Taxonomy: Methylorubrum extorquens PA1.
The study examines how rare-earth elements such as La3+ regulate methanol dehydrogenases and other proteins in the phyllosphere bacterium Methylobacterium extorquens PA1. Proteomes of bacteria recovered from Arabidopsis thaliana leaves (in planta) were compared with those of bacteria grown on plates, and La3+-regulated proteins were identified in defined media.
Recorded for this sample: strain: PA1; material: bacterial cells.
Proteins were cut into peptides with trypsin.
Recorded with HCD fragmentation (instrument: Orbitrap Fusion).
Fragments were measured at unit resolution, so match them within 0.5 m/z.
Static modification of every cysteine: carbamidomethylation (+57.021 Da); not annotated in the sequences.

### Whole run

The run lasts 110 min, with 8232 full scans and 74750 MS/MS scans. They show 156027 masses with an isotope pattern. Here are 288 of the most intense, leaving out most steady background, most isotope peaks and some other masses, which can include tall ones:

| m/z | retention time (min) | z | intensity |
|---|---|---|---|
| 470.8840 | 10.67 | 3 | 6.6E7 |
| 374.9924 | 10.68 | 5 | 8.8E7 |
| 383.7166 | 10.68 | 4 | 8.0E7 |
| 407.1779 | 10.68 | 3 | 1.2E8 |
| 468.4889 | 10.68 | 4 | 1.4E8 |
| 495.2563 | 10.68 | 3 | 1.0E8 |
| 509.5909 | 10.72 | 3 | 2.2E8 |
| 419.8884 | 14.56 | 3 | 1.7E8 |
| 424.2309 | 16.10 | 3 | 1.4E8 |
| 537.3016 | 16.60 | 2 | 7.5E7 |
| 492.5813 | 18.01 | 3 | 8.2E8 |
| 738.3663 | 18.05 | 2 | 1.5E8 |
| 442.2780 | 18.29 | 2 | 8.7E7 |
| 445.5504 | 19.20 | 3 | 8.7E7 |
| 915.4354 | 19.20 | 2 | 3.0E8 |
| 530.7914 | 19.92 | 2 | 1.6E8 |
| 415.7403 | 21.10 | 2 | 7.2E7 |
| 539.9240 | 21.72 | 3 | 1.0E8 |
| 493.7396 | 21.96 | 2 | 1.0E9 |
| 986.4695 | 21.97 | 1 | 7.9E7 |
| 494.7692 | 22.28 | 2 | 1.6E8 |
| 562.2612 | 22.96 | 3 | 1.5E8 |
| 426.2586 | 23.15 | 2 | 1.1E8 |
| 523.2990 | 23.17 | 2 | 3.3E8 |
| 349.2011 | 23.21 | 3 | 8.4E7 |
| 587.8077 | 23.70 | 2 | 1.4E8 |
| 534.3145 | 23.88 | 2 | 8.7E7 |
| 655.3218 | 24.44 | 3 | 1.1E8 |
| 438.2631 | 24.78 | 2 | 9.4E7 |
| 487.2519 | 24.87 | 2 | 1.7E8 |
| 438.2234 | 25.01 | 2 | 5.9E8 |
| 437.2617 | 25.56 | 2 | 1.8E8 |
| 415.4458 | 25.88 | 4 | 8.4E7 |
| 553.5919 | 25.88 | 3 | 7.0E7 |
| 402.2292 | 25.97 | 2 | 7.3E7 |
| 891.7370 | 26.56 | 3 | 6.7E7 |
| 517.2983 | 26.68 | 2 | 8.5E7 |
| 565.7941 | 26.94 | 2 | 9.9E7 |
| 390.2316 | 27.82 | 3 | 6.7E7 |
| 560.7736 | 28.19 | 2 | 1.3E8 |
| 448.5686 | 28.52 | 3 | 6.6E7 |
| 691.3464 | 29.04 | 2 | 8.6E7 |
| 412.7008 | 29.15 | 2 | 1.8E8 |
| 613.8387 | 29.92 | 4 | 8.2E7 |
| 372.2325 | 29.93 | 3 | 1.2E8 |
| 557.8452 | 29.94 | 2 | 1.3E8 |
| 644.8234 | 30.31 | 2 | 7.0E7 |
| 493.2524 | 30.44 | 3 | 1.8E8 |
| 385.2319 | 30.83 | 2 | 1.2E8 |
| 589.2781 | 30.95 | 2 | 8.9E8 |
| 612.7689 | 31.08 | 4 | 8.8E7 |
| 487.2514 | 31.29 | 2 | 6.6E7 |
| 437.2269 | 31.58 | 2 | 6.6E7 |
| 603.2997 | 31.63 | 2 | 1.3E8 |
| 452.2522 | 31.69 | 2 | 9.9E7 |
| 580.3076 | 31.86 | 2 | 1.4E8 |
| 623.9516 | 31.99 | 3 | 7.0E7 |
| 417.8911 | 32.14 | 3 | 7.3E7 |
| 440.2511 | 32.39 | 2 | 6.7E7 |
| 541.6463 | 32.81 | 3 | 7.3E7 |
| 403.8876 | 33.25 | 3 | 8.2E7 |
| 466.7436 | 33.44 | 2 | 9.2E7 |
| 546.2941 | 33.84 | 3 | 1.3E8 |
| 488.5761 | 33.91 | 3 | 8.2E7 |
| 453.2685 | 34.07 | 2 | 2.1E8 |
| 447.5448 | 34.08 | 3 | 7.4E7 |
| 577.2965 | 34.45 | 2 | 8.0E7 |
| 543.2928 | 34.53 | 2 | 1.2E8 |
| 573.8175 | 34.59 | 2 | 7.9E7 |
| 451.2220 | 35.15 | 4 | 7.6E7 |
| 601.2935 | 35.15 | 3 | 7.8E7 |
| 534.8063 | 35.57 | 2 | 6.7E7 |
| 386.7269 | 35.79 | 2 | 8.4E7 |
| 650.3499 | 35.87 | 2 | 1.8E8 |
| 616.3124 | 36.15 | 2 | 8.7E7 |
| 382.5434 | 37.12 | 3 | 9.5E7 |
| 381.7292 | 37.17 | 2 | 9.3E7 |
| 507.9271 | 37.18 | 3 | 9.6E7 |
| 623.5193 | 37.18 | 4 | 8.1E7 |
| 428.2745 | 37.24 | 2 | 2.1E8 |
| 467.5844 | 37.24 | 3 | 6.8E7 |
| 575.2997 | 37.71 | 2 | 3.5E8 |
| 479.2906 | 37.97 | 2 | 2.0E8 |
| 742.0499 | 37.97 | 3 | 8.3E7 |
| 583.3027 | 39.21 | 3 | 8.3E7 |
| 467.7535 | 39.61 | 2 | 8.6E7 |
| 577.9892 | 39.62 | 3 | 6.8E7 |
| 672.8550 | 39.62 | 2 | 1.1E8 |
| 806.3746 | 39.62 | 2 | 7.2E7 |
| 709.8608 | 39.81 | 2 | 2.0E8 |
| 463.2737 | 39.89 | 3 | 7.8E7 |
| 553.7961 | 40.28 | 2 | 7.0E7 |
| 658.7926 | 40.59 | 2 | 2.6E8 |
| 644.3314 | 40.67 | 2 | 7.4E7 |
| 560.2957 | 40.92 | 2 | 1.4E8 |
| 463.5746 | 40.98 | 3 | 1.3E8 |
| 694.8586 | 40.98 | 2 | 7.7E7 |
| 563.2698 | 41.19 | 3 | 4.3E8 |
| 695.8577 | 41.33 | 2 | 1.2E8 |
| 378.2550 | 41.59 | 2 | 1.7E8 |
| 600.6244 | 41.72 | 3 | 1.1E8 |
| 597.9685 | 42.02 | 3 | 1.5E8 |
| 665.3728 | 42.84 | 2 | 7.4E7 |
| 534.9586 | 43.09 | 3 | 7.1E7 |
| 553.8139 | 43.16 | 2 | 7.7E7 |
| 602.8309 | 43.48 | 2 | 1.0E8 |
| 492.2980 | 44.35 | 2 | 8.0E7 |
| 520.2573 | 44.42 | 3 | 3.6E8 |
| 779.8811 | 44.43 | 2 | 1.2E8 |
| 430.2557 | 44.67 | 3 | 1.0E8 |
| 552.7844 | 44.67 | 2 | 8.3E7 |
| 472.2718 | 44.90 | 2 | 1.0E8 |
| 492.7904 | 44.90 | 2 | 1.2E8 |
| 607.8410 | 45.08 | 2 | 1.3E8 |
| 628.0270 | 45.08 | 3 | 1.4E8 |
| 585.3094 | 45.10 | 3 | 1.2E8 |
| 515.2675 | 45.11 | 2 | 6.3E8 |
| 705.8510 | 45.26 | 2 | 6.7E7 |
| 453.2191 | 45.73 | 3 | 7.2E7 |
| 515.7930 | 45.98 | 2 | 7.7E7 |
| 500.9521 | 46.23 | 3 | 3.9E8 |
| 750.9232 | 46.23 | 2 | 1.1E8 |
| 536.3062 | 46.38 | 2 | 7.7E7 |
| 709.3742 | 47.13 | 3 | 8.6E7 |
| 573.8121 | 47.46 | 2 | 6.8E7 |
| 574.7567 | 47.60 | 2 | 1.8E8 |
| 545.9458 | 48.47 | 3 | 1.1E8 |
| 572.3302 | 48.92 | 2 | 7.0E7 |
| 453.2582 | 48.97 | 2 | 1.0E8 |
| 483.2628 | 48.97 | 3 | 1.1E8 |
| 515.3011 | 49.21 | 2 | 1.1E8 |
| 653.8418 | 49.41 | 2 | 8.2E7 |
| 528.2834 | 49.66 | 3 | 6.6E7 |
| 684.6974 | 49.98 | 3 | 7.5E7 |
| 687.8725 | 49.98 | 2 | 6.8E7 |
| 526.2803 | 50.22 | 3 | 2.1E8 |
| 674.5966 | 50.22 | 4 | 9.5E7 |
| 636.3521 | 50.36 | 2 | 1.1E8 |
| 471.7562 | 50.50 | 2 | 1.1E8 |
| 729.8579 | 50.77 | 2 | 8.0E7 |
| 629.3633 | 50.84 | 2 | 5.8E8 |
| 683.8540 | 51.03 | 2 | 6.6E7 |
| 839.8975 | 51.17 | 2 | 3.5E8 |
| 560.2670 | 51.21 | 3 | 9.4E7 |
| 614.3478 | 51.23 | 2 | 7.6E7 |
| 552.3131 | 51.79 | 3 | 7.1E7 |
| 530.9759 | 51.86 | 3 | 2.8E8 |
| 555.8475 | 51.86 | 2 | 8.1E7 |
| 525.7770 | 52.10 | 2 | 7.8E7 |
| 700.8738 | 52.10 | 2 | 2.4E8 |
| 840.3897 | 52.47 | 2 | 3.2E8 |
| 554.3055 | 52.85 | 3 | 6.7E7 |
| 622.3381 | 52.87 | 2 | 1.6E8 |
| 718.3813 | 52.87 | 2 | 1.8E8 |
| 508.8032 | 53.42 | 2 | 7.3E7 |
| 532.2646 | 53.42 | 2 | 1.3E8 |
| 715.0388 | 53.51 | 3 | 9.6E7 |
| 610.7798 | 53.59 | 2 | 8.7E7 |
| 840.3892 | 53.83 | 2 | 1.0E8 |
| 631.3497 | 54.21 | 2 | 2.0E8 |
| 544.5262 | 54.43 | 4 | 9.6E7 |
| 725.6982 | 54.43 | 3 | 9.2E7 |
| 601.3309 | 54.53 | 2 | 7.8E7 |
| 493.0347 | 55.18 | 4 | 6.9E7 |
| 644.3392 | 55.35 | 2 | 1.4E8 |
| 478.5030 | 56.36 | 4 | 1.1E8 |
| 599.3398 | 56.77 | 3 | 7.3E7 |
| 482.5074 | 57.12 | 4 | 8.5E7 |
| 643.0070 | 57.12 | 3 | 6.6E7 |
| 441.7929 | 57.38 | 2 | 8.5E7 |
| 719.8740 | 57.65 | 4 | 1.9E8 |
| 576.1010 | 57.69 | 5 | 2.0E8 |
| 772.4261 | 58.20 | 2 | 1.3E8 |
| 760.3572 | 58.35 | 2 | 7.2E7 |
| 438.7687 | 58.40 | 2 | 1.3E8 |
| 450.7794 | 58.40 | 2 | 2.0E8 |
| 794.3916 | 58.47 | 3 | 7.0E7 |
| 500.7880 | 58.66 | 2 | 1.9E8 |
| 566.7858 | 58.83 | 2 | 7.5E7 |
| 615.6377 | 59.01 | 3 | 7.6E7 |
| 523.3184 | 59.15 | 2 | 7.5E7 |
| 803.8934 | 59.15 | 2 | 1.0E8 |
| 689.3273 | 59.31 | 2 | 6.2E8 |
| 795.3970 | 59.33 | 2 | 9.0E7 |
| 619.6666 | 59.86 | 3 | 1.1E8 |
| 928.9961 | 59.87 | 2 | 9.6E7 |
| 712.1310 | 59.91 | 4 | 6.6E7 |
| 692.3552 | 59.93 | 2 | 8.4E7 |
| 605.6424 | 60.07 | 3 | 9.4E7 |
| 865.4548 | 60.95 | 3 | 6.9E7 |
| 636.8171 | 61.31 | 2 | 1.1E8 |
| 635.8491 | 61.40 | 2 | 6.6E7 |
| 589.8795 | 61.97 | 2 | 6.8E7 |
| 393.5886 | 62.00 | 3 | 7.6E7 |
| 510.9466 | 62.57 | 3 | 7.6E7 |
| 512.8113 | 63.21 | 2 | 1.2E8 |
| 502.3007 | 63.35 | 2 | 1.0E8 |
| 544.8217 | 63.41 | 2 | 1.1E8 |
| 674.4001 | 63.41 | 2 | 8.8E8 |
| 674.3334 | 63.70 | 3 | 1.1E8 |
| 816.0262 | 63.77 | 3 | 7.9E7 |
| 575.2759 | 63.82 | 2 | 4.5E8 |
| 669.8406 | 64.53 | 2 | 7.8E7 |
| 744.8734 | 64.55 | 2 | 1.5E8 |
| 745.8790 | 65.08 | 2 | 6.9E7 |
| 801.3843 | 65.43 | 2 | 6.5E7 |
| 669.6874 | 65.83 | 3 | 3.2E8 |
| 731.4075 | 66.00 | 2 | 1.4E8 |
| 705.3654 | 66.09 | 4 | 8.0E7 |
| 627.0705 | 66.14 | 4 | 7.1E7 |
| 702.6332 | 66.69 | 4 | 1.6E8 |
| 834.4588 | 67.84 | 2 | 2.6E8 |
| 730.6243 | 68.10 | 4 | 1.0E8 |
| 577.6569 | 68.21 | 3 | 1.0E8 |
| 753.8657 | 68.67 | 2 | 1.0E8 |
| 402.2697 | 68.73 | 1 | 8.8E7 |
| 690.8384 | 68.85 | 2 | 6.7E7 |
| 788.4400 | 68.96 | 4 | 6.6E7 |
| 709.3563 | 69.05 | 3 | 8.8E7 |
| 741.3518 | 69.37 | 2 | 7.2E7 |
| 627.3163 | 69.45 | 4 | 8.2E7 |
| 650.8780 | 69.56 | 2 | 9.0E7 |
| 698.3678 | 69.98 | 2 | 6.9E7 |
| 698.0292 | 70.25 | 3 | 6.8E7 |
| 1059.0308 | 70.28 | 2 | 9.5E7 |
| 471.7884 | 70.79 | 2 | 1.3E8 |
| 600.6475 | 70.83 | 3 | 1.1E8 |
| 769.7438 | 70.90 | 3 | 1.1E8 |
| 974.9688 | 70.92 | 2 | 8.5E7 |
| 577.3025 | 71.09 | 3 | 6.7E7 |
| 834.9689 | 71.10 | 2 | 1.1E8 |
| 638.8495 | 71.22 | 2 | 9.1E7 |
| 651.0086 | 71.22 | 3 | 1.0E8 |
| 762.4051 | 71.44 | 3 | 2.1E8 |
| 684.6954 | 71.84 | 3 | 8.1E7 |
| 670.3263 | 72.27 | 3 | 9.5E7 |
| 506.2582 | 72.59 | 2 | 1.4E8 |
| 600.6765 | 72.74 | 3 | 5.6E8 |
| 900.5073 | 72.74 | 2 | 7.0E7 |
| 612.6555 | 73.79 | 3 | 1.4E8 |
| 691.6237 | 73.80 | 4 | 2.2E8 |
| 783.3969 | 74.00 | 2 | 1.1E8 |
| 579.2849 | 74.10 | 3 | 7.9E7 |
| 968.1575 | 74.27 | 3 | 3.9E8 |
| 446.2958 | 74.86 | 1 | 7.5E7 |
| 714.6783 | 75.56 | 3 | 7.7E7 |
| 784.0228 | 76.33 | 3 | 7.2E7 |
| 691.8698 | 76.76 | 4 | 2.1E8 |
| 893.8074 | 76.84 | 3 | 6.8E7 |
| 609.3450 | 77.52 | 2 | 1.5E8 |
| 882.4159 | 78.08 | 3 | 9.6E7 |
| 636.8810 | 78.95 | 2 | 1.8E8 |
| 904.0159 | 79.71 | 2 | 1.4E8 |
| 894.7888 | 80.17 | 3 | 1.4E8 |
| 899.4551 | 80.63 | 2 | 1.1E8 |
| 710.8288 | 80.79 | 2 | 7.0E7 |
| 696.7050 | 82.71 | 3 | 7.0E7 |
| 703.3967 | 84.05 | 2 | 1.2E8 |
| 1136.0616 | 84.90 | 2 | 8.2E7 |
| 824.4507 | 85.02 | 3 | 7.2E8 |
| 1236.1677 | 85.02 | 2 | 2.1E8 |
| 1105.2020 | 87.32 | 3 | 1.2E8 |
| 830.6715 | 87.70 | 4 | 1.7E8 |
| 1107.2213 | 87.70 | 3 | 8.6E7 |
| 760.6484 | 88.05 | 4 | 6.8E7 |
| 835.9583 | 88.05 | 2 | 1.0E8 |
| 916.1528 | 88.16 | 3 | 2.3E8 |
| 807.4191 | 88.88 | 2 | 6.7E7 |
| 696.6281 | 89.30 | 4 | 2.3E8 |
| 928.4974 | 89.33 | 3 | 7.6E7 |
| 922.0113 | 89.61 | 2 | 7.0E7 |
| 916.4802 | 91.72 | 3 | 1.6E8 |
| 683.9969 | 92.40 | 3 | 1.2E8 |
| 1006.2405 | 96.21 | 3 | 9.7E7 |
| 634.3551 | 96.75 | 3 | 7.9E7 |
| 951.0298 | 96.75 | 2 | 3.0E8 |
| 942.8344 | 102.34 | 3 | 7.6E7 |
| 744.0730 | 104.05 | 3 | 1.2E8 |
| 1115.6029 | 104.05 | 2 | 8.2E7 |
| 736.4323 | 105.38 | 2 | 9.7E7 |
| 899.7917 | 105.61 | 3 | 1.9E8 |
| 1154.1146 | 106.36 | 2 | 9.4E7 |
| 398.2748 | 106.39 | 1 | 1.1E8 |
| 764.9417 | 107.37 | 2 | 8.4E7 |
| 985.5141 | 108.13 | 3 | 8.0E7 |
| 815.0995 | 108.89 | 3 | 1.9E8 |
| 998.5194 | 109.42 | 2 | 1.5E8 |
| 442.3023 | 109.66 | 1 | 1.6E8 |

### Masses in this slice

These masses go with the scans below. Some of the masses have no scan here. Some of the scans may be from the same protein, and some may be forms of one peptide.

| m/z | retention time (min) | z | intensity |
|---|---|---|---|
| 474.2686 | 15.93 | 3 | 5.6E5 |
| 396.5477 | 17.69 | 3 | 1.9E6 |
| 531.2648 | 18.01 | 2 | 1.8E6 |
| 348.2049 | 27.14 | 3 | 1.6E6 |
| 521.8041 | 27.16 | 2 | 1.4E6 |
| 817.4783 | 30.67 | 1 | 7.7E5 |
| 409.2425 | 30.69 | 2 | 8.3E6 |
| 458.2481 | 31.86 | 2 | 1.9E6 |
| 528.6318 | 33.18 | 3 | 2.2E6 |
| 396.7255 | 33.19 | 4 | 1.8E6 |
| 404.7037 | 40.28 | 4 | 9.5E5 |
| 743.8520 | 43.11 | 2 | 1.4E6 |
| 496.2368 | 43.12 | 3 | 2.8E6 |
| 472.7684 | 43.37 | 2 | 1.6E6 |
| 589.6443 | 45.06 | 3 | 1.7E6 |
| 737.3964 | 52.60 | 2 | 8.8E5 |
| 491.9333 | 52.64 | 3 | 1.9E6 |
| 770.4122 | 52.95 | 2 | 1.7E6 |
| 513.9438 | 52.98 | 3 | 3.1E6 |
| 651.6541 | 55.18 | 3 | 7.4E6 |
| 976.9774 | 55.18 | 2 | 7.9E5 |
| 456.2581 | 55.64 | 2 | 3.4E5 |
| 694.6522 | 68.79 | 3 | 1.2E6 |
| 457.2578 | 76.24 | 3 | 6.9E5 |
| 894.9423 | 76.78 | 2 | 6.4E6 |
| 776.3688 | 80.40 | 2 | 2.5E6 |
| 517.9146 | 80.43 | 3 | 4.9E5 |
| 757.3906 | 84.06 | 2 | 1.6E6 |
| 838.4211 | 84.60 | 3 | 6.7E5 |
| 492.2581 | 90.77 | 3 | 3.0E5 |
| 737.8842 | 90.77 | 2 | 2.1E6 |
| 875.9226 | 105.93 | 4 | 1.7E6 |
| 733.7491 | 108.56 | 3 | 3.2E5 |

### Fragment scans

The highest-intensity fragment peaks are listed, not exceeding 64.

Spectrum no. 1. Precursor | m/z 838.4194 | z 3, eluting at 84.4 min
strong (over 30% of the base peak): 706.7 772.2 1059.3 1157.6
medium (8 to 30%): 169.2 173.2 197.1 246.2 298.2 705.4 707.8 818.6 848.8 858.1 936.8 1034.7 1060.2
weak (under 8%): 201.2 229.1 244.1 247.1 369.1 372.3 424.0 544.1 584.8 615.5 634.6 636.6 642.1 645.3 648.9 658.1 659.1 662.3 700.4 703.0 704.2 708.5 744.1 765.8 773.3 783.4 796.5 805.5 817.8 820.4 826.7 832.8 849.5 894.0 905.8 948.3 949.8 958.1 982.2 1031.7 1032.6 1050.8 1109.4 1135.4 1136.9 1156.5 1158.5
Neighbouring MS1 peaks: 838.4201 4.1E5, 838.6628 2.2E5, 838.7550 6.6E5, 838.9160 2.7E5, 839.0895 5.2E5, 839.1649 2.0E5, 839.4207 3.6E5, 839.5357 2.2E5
Suggested sequence: SLPVPETFRSELAHMLAESGDAR
ID confidence: near certain
Lower-ranked matches: none in contention
Ions assigned: 173.2 -> a2, 201.2 -> b2, 246.2 -> y2, 298.2 -> b3, 705.4 -> y7, 706.7 -> y19+++, 744.1 -> y14++, 818.6 -> y8, 848.8 -> b15++, 1059.3 -> y19++, 1157.6 -> y11, 1158.5 -> y11 isotope

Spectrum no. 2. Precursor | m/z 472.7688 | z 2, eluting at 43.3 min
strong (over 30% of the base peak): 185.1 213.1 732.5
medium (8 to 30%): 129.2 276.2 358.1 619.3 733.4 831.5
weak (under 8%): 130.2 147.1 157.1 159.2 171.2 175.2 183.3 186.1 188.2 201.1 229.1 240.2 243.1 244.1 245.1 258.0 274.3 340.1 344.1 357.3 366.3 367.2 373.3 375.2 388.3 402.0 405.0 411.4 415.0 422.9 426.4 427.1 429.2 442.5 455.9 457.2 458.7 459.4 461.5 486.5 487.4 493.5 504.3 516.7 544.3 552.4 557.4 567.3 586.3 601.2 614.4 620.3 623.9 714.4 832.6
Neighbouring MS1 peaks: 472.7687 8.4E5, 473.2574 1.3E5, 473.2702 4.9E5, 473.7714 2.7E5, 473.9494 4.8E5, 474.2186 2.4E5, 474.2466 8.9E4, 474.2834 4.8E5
Suggested sequence: LVLDEVEK
ID confidence: near certain
Lower-ranked matches: none in contention
Ions assigned: 129.2 -> y1-H2O, 147.1 -> y1, 185.1 -> a2, 213.1 -> b2, 276.2 -> y2, 375.2 -> y3, 504.3 -> y4, 552.4 -> b5-H2O, 619.3 -> y5, 620.3 -> y5 isotope, 714.4 -> y6-H2O, 732.5 -> y6, 733.4 -> y6 isotope, 831.5 -> y7, 832.6 -> y7 isotope

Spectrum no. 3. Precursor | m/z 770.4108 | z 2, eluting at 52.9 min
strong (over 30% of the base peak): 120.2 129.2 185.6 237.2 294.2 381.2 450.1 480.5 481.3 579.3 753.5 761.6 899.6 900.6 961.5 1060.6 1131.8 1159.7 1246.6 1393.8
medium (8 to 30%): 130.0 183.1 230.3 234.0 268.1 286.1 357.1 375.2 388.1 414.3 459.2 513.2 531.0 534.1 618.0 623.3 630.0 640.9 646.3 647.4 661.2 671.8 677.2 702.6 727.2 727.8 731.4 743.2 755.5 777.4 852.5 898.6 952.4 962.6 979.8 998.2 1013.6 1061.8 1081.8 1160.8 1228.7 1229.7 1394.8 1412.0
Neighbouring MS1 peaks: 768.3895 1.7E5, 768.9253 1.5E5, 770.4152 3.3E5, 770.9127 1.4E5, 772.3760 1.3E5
Suggested sequence: FRITEQGEVVSFK
ID confidence: near certain
Lower-ranked matches: none in contention
Ions assigned: 129.2 -> y1-H2O, 286.1 -> b2-H2O, 294.2 -> y2, 381.2 -> y3, 480.5 -> y4, 531.0 -> b9++, 579.3 -> y5, 647.4 -> b5, 761.6 -> precursor-H2O++, 961.5 -> b8, 962.6 -> b8 isotope, 1060.6 -> b9, 1061.8 -> b9 isotope, 1159.7 -> b10, 1160.8 -> b10 isotope, 1228.7 -> b11-H2O, 1229.7 -> b11-H2O isotope, 1246.6 -> b11, 1393.8 -> b12, 1394.8 -> b12 isotope

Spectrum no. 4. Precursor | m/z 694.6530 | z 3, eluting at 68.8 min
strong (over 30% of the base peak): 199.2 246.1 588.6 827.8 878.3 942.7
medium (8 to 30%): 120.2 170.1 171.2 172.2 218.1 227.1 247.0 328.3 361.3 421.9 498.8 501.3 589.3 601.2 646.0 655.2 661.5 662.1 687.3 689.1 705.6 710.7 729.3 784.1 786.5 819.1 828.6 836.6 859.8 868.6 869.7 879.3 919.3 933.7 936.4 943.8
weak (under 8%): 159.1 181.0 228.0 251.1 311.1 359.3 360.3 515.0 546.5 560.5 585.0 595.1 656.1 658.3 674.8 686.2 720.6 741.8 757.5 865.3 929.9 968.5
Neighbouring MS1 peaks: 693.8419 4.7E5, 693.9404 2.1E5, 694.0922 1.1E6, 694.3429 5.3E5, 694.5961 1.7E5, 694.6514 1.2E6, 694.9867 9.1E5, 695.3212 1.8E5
Suggested sequence: TPETSFEDFADRLPDDAR
ID confidence: near certain
Lower-ranked matches: none in contention
Ions assigned: 120.2 -> imm. F, 171.2 -> a2, 199.2 -> b2, 246.1 -> y2, 328.3 -> b3, 361.3 -> y3, 421.9 -> y7++, 515.0 -> y9++, 588.6 -> y10++, 646.0 -> y11++, 689.1 -> precursor-H2O+++, 710.7 -> y12++, 784.1 -> y13++, 827.8 -> y14++, 878.3 -> y15++, 919.3 -> b16++, 942.7 -> y16++

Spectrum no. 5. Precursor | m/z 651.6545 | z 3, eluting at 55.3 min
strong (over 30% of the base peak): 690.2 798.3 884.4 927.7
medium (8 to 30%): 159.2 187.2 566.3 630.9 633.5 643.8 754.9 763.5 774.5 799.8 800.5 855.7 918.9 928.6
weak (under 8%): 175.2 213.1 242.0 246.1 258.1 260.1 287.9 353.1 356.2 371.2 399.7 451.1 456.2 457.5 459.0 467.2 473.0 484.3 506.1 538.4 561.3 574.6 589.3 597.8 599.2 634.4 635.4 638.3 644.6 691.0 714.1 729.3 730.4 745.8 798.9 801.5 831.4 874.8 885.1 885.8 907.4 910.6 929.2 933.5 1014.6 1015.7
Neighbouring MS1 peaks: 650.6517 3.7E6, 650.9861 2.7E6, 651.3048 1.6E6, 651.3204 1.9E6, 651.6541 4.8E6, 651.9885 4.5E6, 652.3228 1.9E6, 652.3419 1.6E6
Suggested sequence: VSGDSELAQRFPQFSER
ID confidence: near certain
Lower-ranked matches: none in contention
Ions assigned: 159.2 -> a2, 175.2 -> y1, 187.2 -> b2, 538.4 -> y4, 597.8 -> y9++, 633.5 -> y10++, 644.6 -> b12++, 690.2 -> y11++, 754.9 -> y12++, 763.5 -> y6, 798.3 -> y13++, 855.7 -> y14++, 884.4 -> y15++, 918.9 -> y16-H2O++ or y16-NH3++, 927.7 -> y16++

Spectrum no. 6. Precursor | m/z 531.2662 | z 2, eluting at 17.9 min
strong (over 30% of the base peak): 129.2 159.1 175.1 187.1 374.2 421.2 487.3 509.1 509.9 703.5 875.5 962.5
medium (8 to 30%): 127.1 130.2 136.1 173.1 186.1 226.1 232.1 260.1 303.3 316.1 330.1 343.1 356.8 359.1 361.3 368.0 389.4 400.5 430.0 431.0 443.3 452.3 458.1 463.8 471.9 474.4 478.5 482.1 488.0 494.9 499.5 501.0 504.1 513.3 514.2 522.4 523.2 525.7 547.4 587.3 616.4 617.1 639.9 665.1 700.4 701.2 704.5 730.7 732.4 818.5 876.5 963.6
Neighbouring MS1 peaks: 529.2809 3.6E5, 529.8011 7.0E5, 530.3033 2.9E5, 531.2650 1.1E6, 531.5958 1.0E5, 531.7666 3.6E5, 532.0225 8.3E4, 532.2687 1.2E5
Suggested sequence: VSGDSELAQR
ID confidence: near certain
Lower-ranked matches: none in contention
Ions assigned: 159.1 -> a2, 175.1 -> y1, 187.1 -> b2, 226.1 -> b3-H2O, 303.3 -> y2, 359.1 -> b4, 374.2 -> y3, 487.3 -> y4, 522.4 -> precursor-H2O++, 616.4 -> y5, 703.5 -> y6, 704.5 -> y6 isotope, 818.5 -> y7, 875.5 -> y8, 876.5 -> y8 isotope, 962.5 -> y9, 963.6 -> y9 isotope

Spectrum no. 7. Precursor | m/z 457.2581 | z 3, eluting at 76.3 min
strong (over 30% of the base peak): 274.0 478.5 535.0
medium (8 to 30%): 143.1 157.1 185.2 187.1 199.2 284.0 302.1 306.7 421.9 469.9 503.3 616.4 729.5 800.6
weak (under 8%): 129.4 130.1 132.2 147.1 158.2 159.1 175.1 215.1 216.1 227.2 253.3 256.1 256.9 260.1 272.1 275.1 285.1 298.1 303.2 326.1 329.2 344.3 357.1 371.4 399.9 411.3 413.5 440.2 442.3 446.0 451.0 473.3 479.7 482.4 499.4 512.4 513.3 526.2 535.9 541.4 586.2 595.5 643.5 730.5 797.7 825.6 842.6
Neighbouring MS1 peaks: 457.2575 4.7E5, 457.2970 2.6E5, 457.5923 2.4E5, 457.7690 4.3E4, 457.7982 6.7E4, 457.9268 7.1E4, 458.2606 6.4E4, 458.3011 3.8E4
Suggested sequence: DWLLTELARPR
ID confidence: near certain
Lower-ranked matches: none in contention
Ions assigned: 157.1 -> y1-H2O, 159.1 -> imm. W, 175.1 -> y1, 272.1 -> y2, 274.0 -> a2, 284.0 -> b2-H2O, 302.1 -> b2, 306.7 -> y5++, 421.9 -> y7++, 478.5 -> y8++, 499.4 -> y4, 535.0 -> y9++, 842.6 -> y7

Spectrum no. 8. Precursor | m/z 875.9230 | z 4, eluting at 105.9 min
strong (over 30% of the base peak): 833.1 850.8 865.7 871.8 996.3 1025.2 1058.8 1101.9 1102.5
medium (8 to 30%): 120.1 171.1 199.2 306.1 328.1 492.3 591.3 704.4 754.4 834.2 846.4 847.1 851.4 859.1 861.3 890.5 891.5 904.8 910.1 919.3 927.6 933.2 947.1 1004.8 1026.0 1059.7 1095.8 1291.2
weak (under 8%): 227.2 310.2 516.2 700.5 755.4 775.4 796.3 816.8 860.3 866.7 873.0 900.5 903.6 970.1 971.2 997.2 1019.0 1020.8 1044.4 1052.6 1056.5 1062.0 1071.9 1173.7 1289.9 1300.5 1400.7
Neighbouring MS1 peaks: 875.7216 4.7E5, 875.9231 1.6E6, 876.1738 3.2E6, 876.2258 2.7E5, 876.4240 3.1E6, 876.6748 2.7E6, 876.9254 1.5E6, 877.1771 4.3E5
Compared with scan 4, this peptide measures about 1418.73 Da heavier. The peaks in common include scan 4's b2, b3 and b16++.
Suggested sequence: TPETSFEDFADRLPDDARETLATFALVGEMR
ID confidence: near certain
Lower-ranked matches: none in contention
Ions assigned: 120.1 -> imm. F, 171.1 -> a2, 199.2 -> b2, 306.1 -> y2, 310.2 -> b3-H2O, 328.1 -> b3, 492.3 -> y4, 516.2 -> b5, 591.3 -> y5, 704.4 -> y6, 754.4 -> y20+++, 775.4 -> y7, 833.1 -> y15++, 861.3 -> b15++, 865.7 -> y23+++, 871.8 -> precursor-H2O++++, 890.5 -> y16++, 910.1 -> b16-H2O++, 919.3 -> b16++, 933.2 -> b25+++, 947.1 -> y25+++, 996.3 -> y26+++ or y18++, 1025.2 -> y27+++, 1058.8 -> y28+++, 1101.9 -> y29+++

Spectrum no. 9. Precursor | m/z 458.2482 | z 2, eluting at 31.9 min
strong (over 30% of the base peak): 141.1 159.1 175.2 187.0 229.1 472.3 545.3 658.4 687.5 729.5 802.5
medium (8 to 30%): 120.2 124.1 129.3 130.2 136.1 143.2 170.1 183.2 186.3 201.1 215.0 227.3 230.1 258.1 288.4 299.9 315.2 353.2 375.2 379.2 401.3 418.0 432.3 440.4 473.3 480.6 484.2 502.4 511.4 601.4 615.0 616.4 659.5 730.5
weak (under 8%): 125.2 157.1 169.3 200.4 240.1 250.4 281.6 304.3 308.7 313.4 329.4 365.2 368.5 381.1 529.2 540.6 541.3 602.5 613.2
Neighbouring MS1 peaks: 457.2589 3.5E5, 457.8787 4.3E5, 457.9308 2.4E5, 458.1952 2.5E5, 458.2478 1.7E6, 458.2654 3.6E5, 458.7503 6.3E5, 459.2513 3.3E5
Suggested sequence: GEAGEALLR
ID confidence: near certain
Lower-ranked matches: none in contention
Ions assigned: 157.1 -> y1-H2O, 159.1 -> a2, 175.2 -> y1, 187.0 -> b2, 240.1 -> b3-H2O, 258.1 -> b3, 315.2 -> b4, 365.2 -> y7++, 401.3 -> y3, 472.3 -> y4, 473.3 -> y4 isotope, 601.4 -> y5, 602.5 -> y5 isotope, 658.4 -> y6, 659.5 -> y6 isotope, 729.5 -> y7, 730.5 -> y7 isotope

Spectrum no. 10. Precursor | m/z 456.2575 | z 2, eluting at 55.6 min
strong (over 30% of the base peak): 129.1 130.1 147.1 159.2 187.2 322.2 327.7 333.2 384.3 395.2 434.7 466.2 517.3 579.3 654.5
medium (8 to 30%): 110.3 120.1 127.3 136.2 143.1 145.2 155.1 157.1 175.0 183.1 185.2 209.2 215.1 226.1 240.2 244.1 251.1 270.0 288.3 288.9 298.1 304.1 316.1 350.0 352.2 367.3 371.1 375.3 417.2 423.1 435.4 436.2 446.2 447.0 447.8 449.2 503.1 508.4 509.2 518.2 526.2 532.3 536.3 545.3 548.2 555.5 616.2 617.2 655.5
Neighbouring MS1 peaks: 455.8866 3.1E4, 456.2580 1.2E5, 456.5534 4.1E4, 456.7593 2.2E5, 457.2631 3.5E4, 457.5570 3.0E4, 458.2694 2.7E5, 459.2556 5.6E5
Suggested sequence: [+43.0058]-TLHALWK
ID confidence: very likely
Lower-ranked matches: none in contention
Ions assigned: 129.1 -> y1-H2O, 145.2 -> b1, 147.1 -> y1, 159.2 -> imm. W, 240.2 -> b2-H2O, 327.7 -> y5++, 333.2 -> y2, 367.3 -> a3, 384.3 -> y6++, 395.2 -> b3, 446.2 -> y3, 466.2 -> b4, 517.3 -> y4, 579.3 -> b5, 654.5 -> y5, 655.5 -> y5 isotope

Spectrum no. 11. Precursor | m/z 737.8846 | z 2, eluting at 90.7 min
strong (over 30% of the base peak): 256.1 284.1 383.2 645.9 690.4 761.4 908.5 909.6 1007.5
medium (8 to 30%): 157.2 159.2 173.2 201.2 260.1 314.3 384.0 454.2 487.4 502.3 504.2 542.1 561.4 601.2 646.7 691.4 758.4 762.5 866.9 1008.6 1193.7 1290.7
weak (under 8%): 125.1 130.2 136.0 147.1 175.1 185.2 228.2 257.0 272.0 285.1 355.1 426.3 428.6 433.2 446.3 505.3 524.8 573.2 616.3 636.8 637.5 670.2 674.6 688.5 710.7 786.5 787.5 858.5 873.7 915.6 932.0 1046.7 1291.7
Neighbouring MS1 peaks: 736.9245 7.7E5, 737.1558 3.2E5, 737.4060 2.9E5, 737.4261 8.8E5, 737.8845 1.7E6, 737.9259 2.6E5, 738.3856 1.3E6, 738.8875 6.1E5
Suggested sequence: AIPWVFAWSQNR
ID confidence: near certain
Lower-ranked matches: none in contention
Ions assigned: 157.2 -> a2 or y1-H2O, 159.2 -> imm. W, 175.1 -> y1, 185.2 -> b2, 504.2 -> y4, 505.3 -> y4 isotope, 636.8 -> y10-H2O++, 645.9 -> y10++, 690.4 -> y5, 691.4 -> y5 isotope, 761.4 -> y6, 762.5 -> y6 isotope, 908.5 -> y7, 909.6 -> y7 isotope, 1007.5 -> y8, 1008.6 -> y8 isotope, 1193.7 -> y9, 1290.7 -> y10, 1291.7 -> y10 isotope

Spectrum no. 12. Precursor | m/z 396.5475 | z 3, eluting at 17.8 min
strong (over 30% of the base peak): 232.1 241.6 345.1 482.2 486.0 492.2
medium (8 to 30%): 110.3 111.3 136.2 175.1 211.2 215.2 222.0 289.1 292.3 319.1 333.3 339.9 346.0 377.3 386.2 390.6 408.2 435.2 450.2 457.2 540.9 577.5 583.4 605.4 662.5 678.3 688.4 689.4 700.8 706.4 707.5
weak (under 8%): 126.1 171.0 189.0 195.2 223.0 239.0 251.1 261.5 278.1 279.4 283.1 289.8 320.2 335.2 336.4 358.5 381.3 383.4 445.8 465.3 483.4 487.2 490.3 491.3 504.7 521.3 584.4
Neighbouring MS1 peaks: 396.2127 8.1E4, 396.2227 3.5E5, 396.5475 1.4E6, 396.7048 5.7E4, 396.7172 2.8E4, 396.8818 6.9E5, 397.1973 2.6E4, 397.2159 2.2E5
Suggested sequence: YRDGITHLGR
ID confidence: near certain
Lower-ranked matches: none in contention
Ions assigned: 110.3 -> imm. H, 175.1 -> y1, 215.2 -> y2-NH3, 232.1 -> y2, 241.6 -> y4++, 292.3 -> y5++ or a2, 345.1 -> y3, 377.3 -> y7++, 390.6 -> precursor-H2O+++, 435.2 -> b3, 465.3 -> y4-NH3, 482.2 -> y4, 483.4 -> y4 isotope, 492.2 -> b4, 583.4 -> y5, 605.4 -> b5, 706.4 -> b6

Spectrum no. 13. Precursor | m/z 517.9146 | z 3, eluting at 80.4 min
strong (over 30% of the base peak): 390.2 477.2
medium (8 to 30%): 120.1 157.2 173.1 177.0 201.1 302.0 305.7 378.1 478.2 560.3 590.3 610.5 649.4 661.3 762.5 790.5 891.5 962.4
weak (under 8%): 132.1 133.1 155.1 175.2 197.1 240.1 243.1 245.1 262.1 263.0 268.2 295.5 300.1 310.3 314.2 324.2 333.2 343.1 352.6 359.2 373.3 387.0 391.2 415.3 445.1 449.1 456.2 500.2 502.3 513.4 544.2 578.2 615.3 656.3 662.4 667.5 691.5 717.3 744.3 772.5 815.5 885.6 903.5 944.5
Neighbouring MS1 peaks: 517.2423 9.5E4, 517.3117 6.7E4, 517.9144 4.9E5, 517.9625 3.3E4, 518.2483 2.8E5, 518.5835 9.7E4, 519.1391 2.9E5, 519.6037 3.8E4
Suggested sequence: AEFDDALEALSGASR
ID confidence: near certain
Lower-ranked matches: none in contention
Ions assigned: 120.1 -> imm. F, 157.2 -> y1-H2O, 173.1 -> a2, 175.2 -> y1, 201.1 -> b2, 245.1 -> y2-NH3, 262.1 -> y2, 333.2 -> y3, 390.2 -> y4, 391.2 -> y4 isotope, 477.2 -> y5, 478.2 -> y5 isotope, 560.3 -> b5-H2O, 578.2 -> b5, 590.3 -> y6, 610.5 -> b12++, 649.4 -> b6, 661.3 -> y7, 662.4 -> y7 isotope, 762.5 -> b7, 790.5 -> y8, 891.5 -> b8, 903.5 -> y9, 962.4 -> b9

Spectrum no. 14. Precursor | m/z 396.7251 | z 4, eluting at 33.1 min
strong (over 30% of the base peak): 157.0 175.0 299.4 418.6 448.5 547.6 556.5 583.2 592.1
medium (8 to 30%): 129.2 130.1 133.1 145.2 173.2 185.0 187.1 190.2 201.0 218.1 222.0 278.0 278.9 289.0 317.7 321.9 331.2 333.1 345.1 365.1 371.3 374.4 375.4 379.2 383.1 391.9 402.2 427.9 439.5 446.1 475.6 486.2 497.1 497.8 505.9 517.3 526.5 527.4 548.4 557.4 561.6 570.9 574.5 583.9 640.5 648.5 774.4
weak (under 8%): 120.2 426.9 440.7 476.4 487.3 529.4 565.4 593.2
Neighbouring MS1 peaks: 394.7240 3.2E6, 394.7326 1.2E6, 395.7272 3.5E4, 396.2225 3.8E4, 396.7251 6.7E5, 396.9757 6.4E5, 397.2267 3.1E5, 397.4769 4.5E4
Suggested sequence: CGALATDIVRPVRR
ID confidence: near certain
Lower-ranked matches: none in contention
Ions assigned: 157.0 -> y1-H2O, 175.0 -> y1, 218.1 -> b2, 289.0 -> b3, 299.4 -> y7+++, 331.2 -> y2, 345.1 -> b7++, 402.2 -> b4, 448.5 -> y7++, 505.9 -> y8++, 529.4 -> b10++, 556.5 -> y9++, 592.1 -> y10++, 648.5 -> y11++

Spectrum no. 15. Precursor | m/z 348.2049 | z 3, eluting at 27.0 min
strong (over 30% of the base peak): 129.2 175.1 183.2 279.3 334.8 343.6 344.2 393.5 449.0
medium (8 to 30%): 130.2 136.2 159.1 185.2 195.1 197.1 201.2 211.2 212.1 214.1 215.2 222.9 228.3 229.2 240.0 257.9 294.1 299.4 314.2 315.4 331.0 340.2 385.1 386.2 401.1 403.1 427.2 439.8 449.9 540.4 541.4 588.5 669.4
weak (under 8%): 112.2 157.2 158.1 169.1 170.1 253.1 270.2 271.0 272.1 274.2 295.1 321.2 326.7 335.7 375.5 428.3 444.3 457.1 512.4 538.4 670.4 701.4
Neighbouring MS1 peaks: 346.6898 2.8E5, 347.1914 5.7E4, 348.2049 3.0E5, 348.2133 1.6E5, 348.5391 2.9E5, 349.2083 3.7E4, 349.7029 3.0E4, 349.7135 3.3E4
Suggested sequence: EQVELLRR
ID confidence: near certain
Lower-ranked matches: none in contention
Ions assigned: 158.1 -> y1-NH3, 175.1 -> y1, 240.0 -> b2-H2O, 257.9 -> b2, 279.3 -> y4++, 314.2 -> y2-NH3, 340.2 -> b3-NH3, 343.6 -> y5++, 393.5 -> y6++, 427.2 -> y3-NH3, 428.3 -> y3-NH3 isotope, 444.3 -> y3

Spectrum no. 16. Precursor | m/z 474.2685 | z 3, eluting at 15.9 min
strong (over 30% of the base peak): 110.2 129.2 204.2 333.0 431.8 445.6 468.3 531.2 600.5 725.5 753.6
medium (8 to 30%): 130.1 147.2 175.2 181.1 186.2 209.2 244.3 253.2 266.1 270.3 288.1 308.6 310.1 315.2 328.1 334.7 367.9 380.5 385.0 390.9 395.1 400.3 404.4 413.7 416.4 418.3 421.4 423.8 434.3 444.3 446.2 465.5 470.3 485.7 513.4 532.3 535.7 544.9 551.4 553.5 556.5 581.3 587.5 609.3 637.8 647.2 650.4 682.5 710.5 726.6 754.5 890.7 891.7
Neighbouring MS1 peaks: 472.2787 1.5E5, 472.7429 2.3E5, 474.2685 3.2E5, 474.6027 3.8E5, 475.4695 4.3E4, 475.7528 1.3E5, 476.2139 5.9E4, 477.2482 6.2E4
Suggested sequence: IRPTITAHPTEGK
ID confidence: near certain
Lower-ranked matches: none in contention
Ions assigned: 110.2 -> imm. H, 129.2 -> y1-H2O, 147.2 -> y1, 186.2 -> y2-H2O, 204.2 -> y2, 270.3 -> b2, 315.2 -> y3-H2O, 333.0 -> y3 or b6-H2O++, 334.7 -> y6++, 434.3 -> y4, 445.6 -> b8++, 513.4 -> y5-H2O, 531.2 -> y5, 532.3 -> y5 isotope, 544.9 -> b10++, 581.3 -> b5, 600.5 -> b11-H2O++, 682.5 -> b6, 753.6 -> b7, 754.5 -> b7 isotope, 890.7 -> b8, 891.7 -> b8 isotope

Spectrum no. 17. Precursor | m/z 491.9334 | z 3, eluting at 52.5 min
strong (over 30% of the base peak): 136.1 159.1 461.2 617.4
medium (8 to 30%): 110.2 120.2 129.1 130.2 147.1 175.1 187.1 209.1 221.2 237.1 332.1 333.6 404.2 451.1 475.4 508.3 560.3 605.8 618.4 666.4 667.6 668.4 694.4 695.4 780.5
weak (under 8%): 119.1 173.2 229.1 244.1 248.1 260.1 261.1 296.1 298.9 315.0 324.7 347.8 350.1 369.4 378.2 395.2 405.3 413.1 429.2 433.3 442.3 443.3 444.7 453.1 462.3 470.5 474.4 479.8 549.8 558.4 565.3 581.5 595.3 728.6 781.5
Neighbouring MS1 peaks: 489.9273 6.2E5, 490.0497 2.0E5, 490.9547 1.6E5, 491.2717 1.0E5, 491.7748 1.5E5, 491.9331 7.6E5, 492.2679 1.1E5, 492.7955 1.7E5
Suggested sequence: HVITGWYGVGSGLK
ID confidence: near certain
Lower-ranked matches: none in contention
Ions assigned: 119.1 -> b2++, 129.1 -> y1-H2O, 136.1 -> imm. Y, 147.1 -> y1, 159.1 -> imm. W, 209.1 -> a2, 237.1 -> b2, 260.1 -> y2, 332.1 -> b3-H2O, 350.1 -> b3, 404.2 -> y4, 429.2 -> b7++, 433.3 -> b4-H2O, 443.3 -> y5-H2O, 461.2 -> y5, 462.3 -> y5 isotope, 508.3 -> b5, 560.3 -> y6, 617.4 -> y7, 618.4 -> y7 isotope, 666.4 -> a6, 694.4 -> b6, 695.4 -> b6 isotope, 780.5 -> y8, 781.5 -> y8 isotope

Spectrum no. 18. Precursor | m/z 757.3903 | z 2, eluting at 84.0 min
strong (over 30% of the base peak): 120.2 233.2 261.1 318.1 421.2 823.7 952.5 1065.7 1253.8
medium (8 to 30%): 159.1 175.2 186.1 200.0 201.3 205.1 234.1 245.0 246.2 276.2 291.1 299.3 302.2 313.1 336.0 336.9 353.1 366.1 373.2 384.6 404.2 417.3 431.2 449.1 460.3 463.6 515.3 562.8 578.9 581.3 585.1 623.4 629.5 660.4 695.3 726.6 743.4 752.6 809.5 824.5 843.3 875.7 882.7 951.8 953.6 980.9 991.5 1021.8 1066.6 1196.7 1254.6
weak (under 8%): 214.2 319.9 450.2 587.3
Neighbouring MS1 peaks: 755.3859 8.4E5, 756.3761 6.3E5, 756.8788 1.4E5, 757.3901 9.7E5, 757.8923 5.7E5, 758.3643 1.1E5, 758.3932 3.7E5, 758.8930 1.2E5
Suggested sequence: IFGMIEAEYALTR
ID confidence: near certain
Lower-ranked matches: none in contention
Ions assigned: 120.2 -> imm. F, 175.2 -> y1, 233.2 -> a2, 261.1 -> b2, 276.2 -> y2, 318.1 -> b3, 421.2 -> a4, 431.2 -> b4-H2O, 449.1 -> b4, 460.3 -> y4, 623.4 -> y5, 752.6 -> y6, 823.7 -> y7, 824.5 -> y7 isotope, 952.5 -> y8, 953.6 -> y8 isotope, 1065.7 -> y9, 1066.6 -> y9 isotope, 1196.7 -> y10, 1253.8 -> y11, 1254.6 -> y11 isotope

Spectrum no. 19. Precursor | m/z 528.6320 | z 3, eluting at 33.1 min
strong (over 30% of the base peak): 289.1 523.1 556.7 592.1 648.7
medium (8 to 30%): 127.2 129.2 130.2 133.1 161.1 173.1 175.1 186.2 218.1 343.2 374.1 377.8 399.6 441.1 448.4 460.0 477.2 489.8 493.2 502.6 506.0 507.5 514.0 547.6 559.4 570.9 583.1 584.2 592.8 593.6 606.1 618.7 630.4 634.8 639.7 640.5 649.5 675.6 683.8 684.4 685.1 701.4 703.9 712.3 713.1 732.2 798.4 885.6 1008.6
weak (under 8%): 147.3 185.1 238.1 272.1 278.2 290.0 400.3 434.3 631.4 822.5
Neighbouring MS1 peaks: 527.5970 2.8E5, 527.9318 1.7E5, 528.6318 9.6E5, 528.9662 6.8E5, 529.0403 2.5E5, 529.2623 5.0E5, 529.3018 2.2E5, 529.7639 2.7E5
The same neutral mass as scan 14, in a different charge state and at about the same time. Recurring here: that scan's b2, b3, y1, y7++, y8++, y9++, y10++ and y11++.
Suggested sequence: CGALATDIVRPVRR
ID confidence: near certain
Lower-ranked matches: none in contention
Ions assigned: 133.1 -> a1, 175.1 -> y1, 218.1 -> b2, 272.1 -> b3-NH3, 289.1 -> b3, 448.4 -> y7++, 506.0 -> y8++, 523.1 -> precursor-H2O+++, 556.7 -> y9++, 592.1 -> y10++, 648.7 -> y11++, 684.4 -> y12++, 712.3 -> y13++

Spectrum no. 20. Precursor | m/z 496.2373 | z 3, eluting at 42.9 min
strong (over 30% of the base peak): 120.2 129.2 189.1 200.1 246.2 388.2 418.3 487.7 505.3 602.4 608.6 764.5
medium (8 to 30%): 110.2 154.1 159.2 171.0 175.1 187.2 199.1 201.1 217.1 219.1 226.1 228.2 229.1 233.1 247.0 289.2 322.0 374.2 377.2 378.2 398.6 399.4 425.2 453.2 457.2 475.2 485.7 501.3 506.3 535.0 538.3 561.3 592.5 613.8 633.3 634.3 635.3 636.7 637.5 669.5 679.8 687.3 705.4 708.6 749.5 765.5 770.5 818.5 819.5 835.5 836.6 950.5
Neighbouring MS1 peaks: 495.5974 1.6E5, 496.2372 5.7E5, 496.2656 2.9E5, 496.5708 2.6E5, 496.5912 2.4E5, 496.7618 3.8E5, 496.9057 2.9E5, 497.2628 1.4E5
Compared with scan 1, this peptide measures about 1026.55 Da lighter. Shared peaks include that scan's y2, y7 and y8.
Suggested sequence: SELAHMLAESGDAR
ID confidence: near certain
Lower-ranked matches: none in contention
Ions assigned: 110.2 -> imm. H, 175.1 -> y1, 189.1 -> a2, 217.1 -> b2, 228.2 -> y2-H2O, 246.2 -> y2, 418.3 -> y4, 475.2 -> y9++, 505.3 -> y5, 506.3 -> y5 isotope, 538.3 -> b5, 634.3 -> y6, 669.5 -> b6, 705.4 -> y7, 764.5 -> b7-H2O, 765.5 -> b7-H2O isotope, 818.5 -> y8, 835.5 -> b8-H2O, 836.6 -> b8-H2O isotope

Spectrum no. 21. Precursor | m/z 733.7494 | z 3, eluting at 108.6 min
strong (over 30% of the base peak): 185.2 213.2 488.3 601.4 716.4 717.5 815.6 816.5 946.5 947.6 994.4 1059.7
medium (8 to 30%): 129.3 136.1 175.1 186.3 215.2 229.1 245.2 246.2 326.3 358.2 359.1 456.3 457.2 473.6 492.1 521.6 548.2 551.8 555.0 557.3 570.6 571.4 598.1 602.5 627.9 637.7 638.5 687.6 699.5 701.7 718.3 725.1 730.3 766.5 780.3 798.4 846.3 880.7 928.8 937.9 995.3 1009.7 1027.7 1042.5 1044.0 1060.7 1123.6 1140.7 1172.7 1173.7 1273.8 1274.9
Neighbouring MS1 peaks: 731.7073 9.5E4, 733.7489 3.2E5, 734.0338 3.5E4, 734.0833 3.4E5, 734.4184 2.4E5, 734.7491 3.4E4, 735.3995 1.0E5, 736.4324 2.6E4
Suggested sequence: LVLDEVEKTLLMVDLEIAR
ID confidence: near certain
Lower-ranked matches: none in contention
Ions assigned: 175.1 -> y1, 185.2 -> a2, 213.2 -> b2, 246.2 -> y2, 326.3 -> b3, 488.3 -> y4, 601.4 -> y5, 602.5 -> y5 isotope, 627.9 -> b11++, 637.7 -> y11++, 701.7 -> y12++, 716.4 -> y6, 717.5 -> y6 isotope, 798.4 -> b7, 815.6 -> y14++ or y7, 946.5 -> y8, 947.6 -> y8 isotope, 994.4 -> y17++, 1027.7 -> b9, 1042.5 -> y9-NH3, 1059.7 -> y9, 1060.7 -> y9 isotope, 1140.7 -> b10, 1172.7 -> y10, 1273.8 -> y11, 1274.9 -> y11 isotope

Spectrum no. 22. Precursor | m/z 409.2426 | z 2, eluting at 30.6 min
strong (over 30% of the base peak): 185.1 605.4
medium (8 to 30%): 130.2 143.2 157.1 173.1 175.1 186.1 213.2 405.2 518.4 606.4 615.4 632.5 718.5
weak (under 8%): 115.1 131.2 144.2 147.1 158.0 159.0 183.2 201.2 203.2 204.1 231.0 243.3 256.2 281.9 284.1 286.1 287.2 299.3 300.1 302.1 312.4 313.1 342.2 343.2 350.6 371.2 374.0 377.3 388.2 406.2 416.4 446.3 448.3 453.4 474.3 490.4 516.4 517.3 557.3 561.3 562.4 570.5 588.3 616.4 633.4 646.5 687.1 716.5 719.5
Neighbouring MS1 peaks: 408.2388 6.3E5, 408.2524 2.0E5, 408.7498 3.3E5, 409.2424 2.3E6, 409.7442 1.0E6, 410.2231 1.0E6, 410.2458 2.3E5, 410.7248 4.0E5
Suggested sequence: VLSITER
ID confidence: near certain
Lower-ranked matches: none in contention
Ions assigned: 157.1 -> y1-H2O, 175.1 -> y1, 185.1 -> a2, 213.2 -> b2, 287.2 -> y2-NH3, 300.1 -> b3, 388.2 -> y3-NH3, 405.2 -> y3, 406.2 -> y3 isotope, 518.4 -> y4, 588.3 -> y5-NH3, 605.4 -> y5, 606.4 -> y5 isotope, 615.4 -> a6, 718.5 -> y6, 719.5 -> y6 isotope

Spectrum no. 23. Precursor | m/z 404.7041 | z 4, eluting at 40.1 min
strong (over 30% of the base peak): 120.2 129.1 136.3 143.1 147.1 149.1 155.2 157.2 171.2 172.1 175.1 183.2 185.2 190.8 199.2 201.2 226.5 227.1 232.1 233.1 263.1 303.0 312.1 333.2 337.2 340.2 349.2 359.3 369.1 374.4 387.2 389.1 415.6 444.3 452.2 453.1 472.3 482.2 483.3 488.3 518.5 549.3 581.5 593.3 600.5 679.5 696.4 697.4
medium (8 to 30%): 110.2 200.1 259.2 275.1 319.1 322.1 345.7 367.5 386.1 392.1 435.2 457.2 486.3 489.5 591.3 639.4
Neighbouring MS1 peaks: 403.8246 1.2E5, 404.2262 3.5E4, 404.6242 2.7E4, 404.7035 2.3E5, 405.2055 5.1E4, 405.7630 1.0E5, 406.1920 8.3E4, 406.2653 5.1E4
Suggested sequence: [+43.0058]-RHDPELEDVLHGR
ID confidence: very likely
Lower-ranked matches: none in contention
Ions assigned: 110.2 -> imm. H, 175.1 -> y1, 232.1 -> y2, 275.1 -> b4++, 319.1 -> b2-H2O, 337.2 -> b2, 369.1 -> y3, 435.2 -> b3-NH3, 452.2 -> b3, 453.1 -> b3 isotope, 482.2 -> y4, 518.5 -> b8++, 549.3 -> b4, 581.5 -> y5, 696.4 -> y6

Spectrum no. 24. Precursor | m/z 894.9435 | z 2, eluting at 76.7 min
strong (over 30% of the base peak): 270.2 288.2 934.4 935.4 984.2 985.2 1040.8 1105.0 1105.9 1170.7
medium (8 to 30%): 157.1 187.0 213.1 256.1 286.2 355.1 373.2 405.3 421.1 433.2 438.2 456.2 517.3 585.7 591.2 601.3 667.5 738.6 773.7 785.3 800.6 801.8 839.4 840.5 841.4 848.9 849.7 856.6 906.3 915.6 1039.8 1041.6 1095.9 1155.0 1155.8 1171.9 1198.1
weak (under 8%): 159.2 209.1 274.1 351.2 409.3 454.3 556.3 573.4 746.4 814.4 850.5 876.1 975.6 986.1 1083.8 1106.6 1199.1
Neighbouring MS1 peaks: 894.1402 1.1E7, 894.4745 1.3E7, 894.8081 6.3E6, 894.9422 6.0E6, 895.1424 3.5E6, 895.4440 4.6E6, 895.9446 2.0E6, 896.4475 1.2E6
Suggested sequence: SVGPDYPSADGLINDLR
ID confidence: near certain
Lower-ranked matches: none in contention
Ions assigned: 157.1 -> y1-H2O, 159.2 -> a2, 187.0 -> b2, 270.2 -> y2-H2O, 288.2 -> y2, 438.2 -> b5-H2O, 456.2 -> b5, 517.3 -> y4, 591.2 -> a6, 601.3 -> b6-H2O, 667.5 -> y12++, 773.7 -> y14++, 785.3 -> b8-H2O, 800.6 -> y7, 801.8 -> y7 isotope, 856.6 -> b9-H2O, 915.6 -> y8, 1170.7 -> y11, 1171.9 -> y11 isotope

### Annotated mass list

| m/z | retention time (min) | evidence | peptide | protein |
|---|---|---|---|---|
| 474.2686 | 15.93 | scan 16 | IRPTITAHPTEGK | ppc |
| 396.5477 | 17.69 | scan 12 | YRDGITHLGR | ppc |
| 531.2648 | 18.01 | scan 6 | VSGDSELAQR | ppc |
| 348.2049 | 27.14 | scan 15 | EQVELLRR | ppc |
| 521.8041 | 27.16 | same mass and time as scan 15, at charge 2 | EQVELLRR | ppc |
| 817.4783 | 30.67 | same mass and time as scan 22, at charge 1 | VLSITER | ppc |
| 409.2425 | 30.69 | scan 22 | VLSITER | ppc |
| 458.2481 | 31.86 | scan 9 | GEAGEALLR | ppc |
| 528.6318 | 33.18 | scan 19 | CGALATDIVRPVRR | ppc |
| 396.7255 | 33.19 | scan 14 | CGALATDIVRPVRR | ppc |
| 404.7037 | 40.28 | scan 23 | [+43.0058]-RHDPELEDVLHGR | ppc |
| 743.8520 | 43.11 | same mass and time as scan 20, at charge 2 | SELAHMLAESGDAR | ppc |
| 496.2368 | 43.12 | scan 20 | SELAHMLAESGDAR | ppc |
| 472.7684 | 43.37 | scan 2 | LVLDEVEK | ppc |
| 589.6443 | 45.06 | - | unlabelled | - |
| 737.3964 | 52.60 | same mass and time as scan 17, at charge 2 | HVITGWYGVGSGLK | ppc |
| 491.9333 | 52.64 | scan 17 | HVITGWYGVGSGLK | ppc |
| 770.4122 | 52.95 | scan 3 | FRITEQGEVVSFK | ppc |
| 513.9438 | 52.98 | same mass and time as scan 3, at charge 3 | FRITEQGEVVSFK | ppc |
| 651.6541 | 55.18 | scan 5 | VSGDSELAQRFPQFSER | ppc |
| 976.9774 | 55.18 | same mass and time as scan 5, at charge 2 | VSGDSELAQRFPQFSER | ppc |
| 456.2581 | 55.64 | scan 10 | [+43.0058]-TLHALWK | ppc |
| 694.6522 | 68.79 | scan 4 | TPETSFEDFADRLPDDAR | ppc |
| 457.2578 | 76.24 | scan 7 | DWLLTELARPR | ppc |
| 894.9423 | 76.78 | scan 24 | SVGPDYPSADGLINDLR | ppc |
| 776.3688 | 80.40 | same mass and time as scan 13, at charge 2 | AEFDDALEALSGASR | ppc |
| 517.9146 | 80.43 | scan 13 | AEFDDALEALSGASR | ppc |
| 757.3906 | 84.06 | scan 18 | IFGMIEAEYALTR | ppc |
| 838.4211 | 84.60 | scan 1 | SLPVPETFRSELAHMLAESGDAR | ppc |
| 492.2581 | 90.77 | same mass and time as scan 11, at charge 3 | AIPWVFAWSQNR | ppc |
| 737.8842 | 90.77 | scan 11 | AIPWVFAWSQNR | ppc |
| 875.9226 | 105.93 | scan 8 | TPETSFEDFADRLPDDARETLATFALVGEMR | ppc |
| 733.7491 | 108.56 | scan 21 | LVLDEVEKTLLMVDLEIAR | ppc |

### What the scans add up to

- Scans 1, 2, 3, 4, 5, 6, 7, 8, 9, 10, 11, 12, 13, 14, 15, 16, 17, 18, 19, 20, 21, 22, 23 and 24: 23 peptides of Phosphoenolpyruvate carboxylase (ppc, A0A1S1P929, Methylorubrum extorquens). These scans cover residues 44-56, 135-147, 283-322, 356-372, 383-396, 420-426, 444-485, 643-655, 689-703, 751-776, 783-791, 802-820, 835-847, 853-869 and 883-890 of its 922 residues.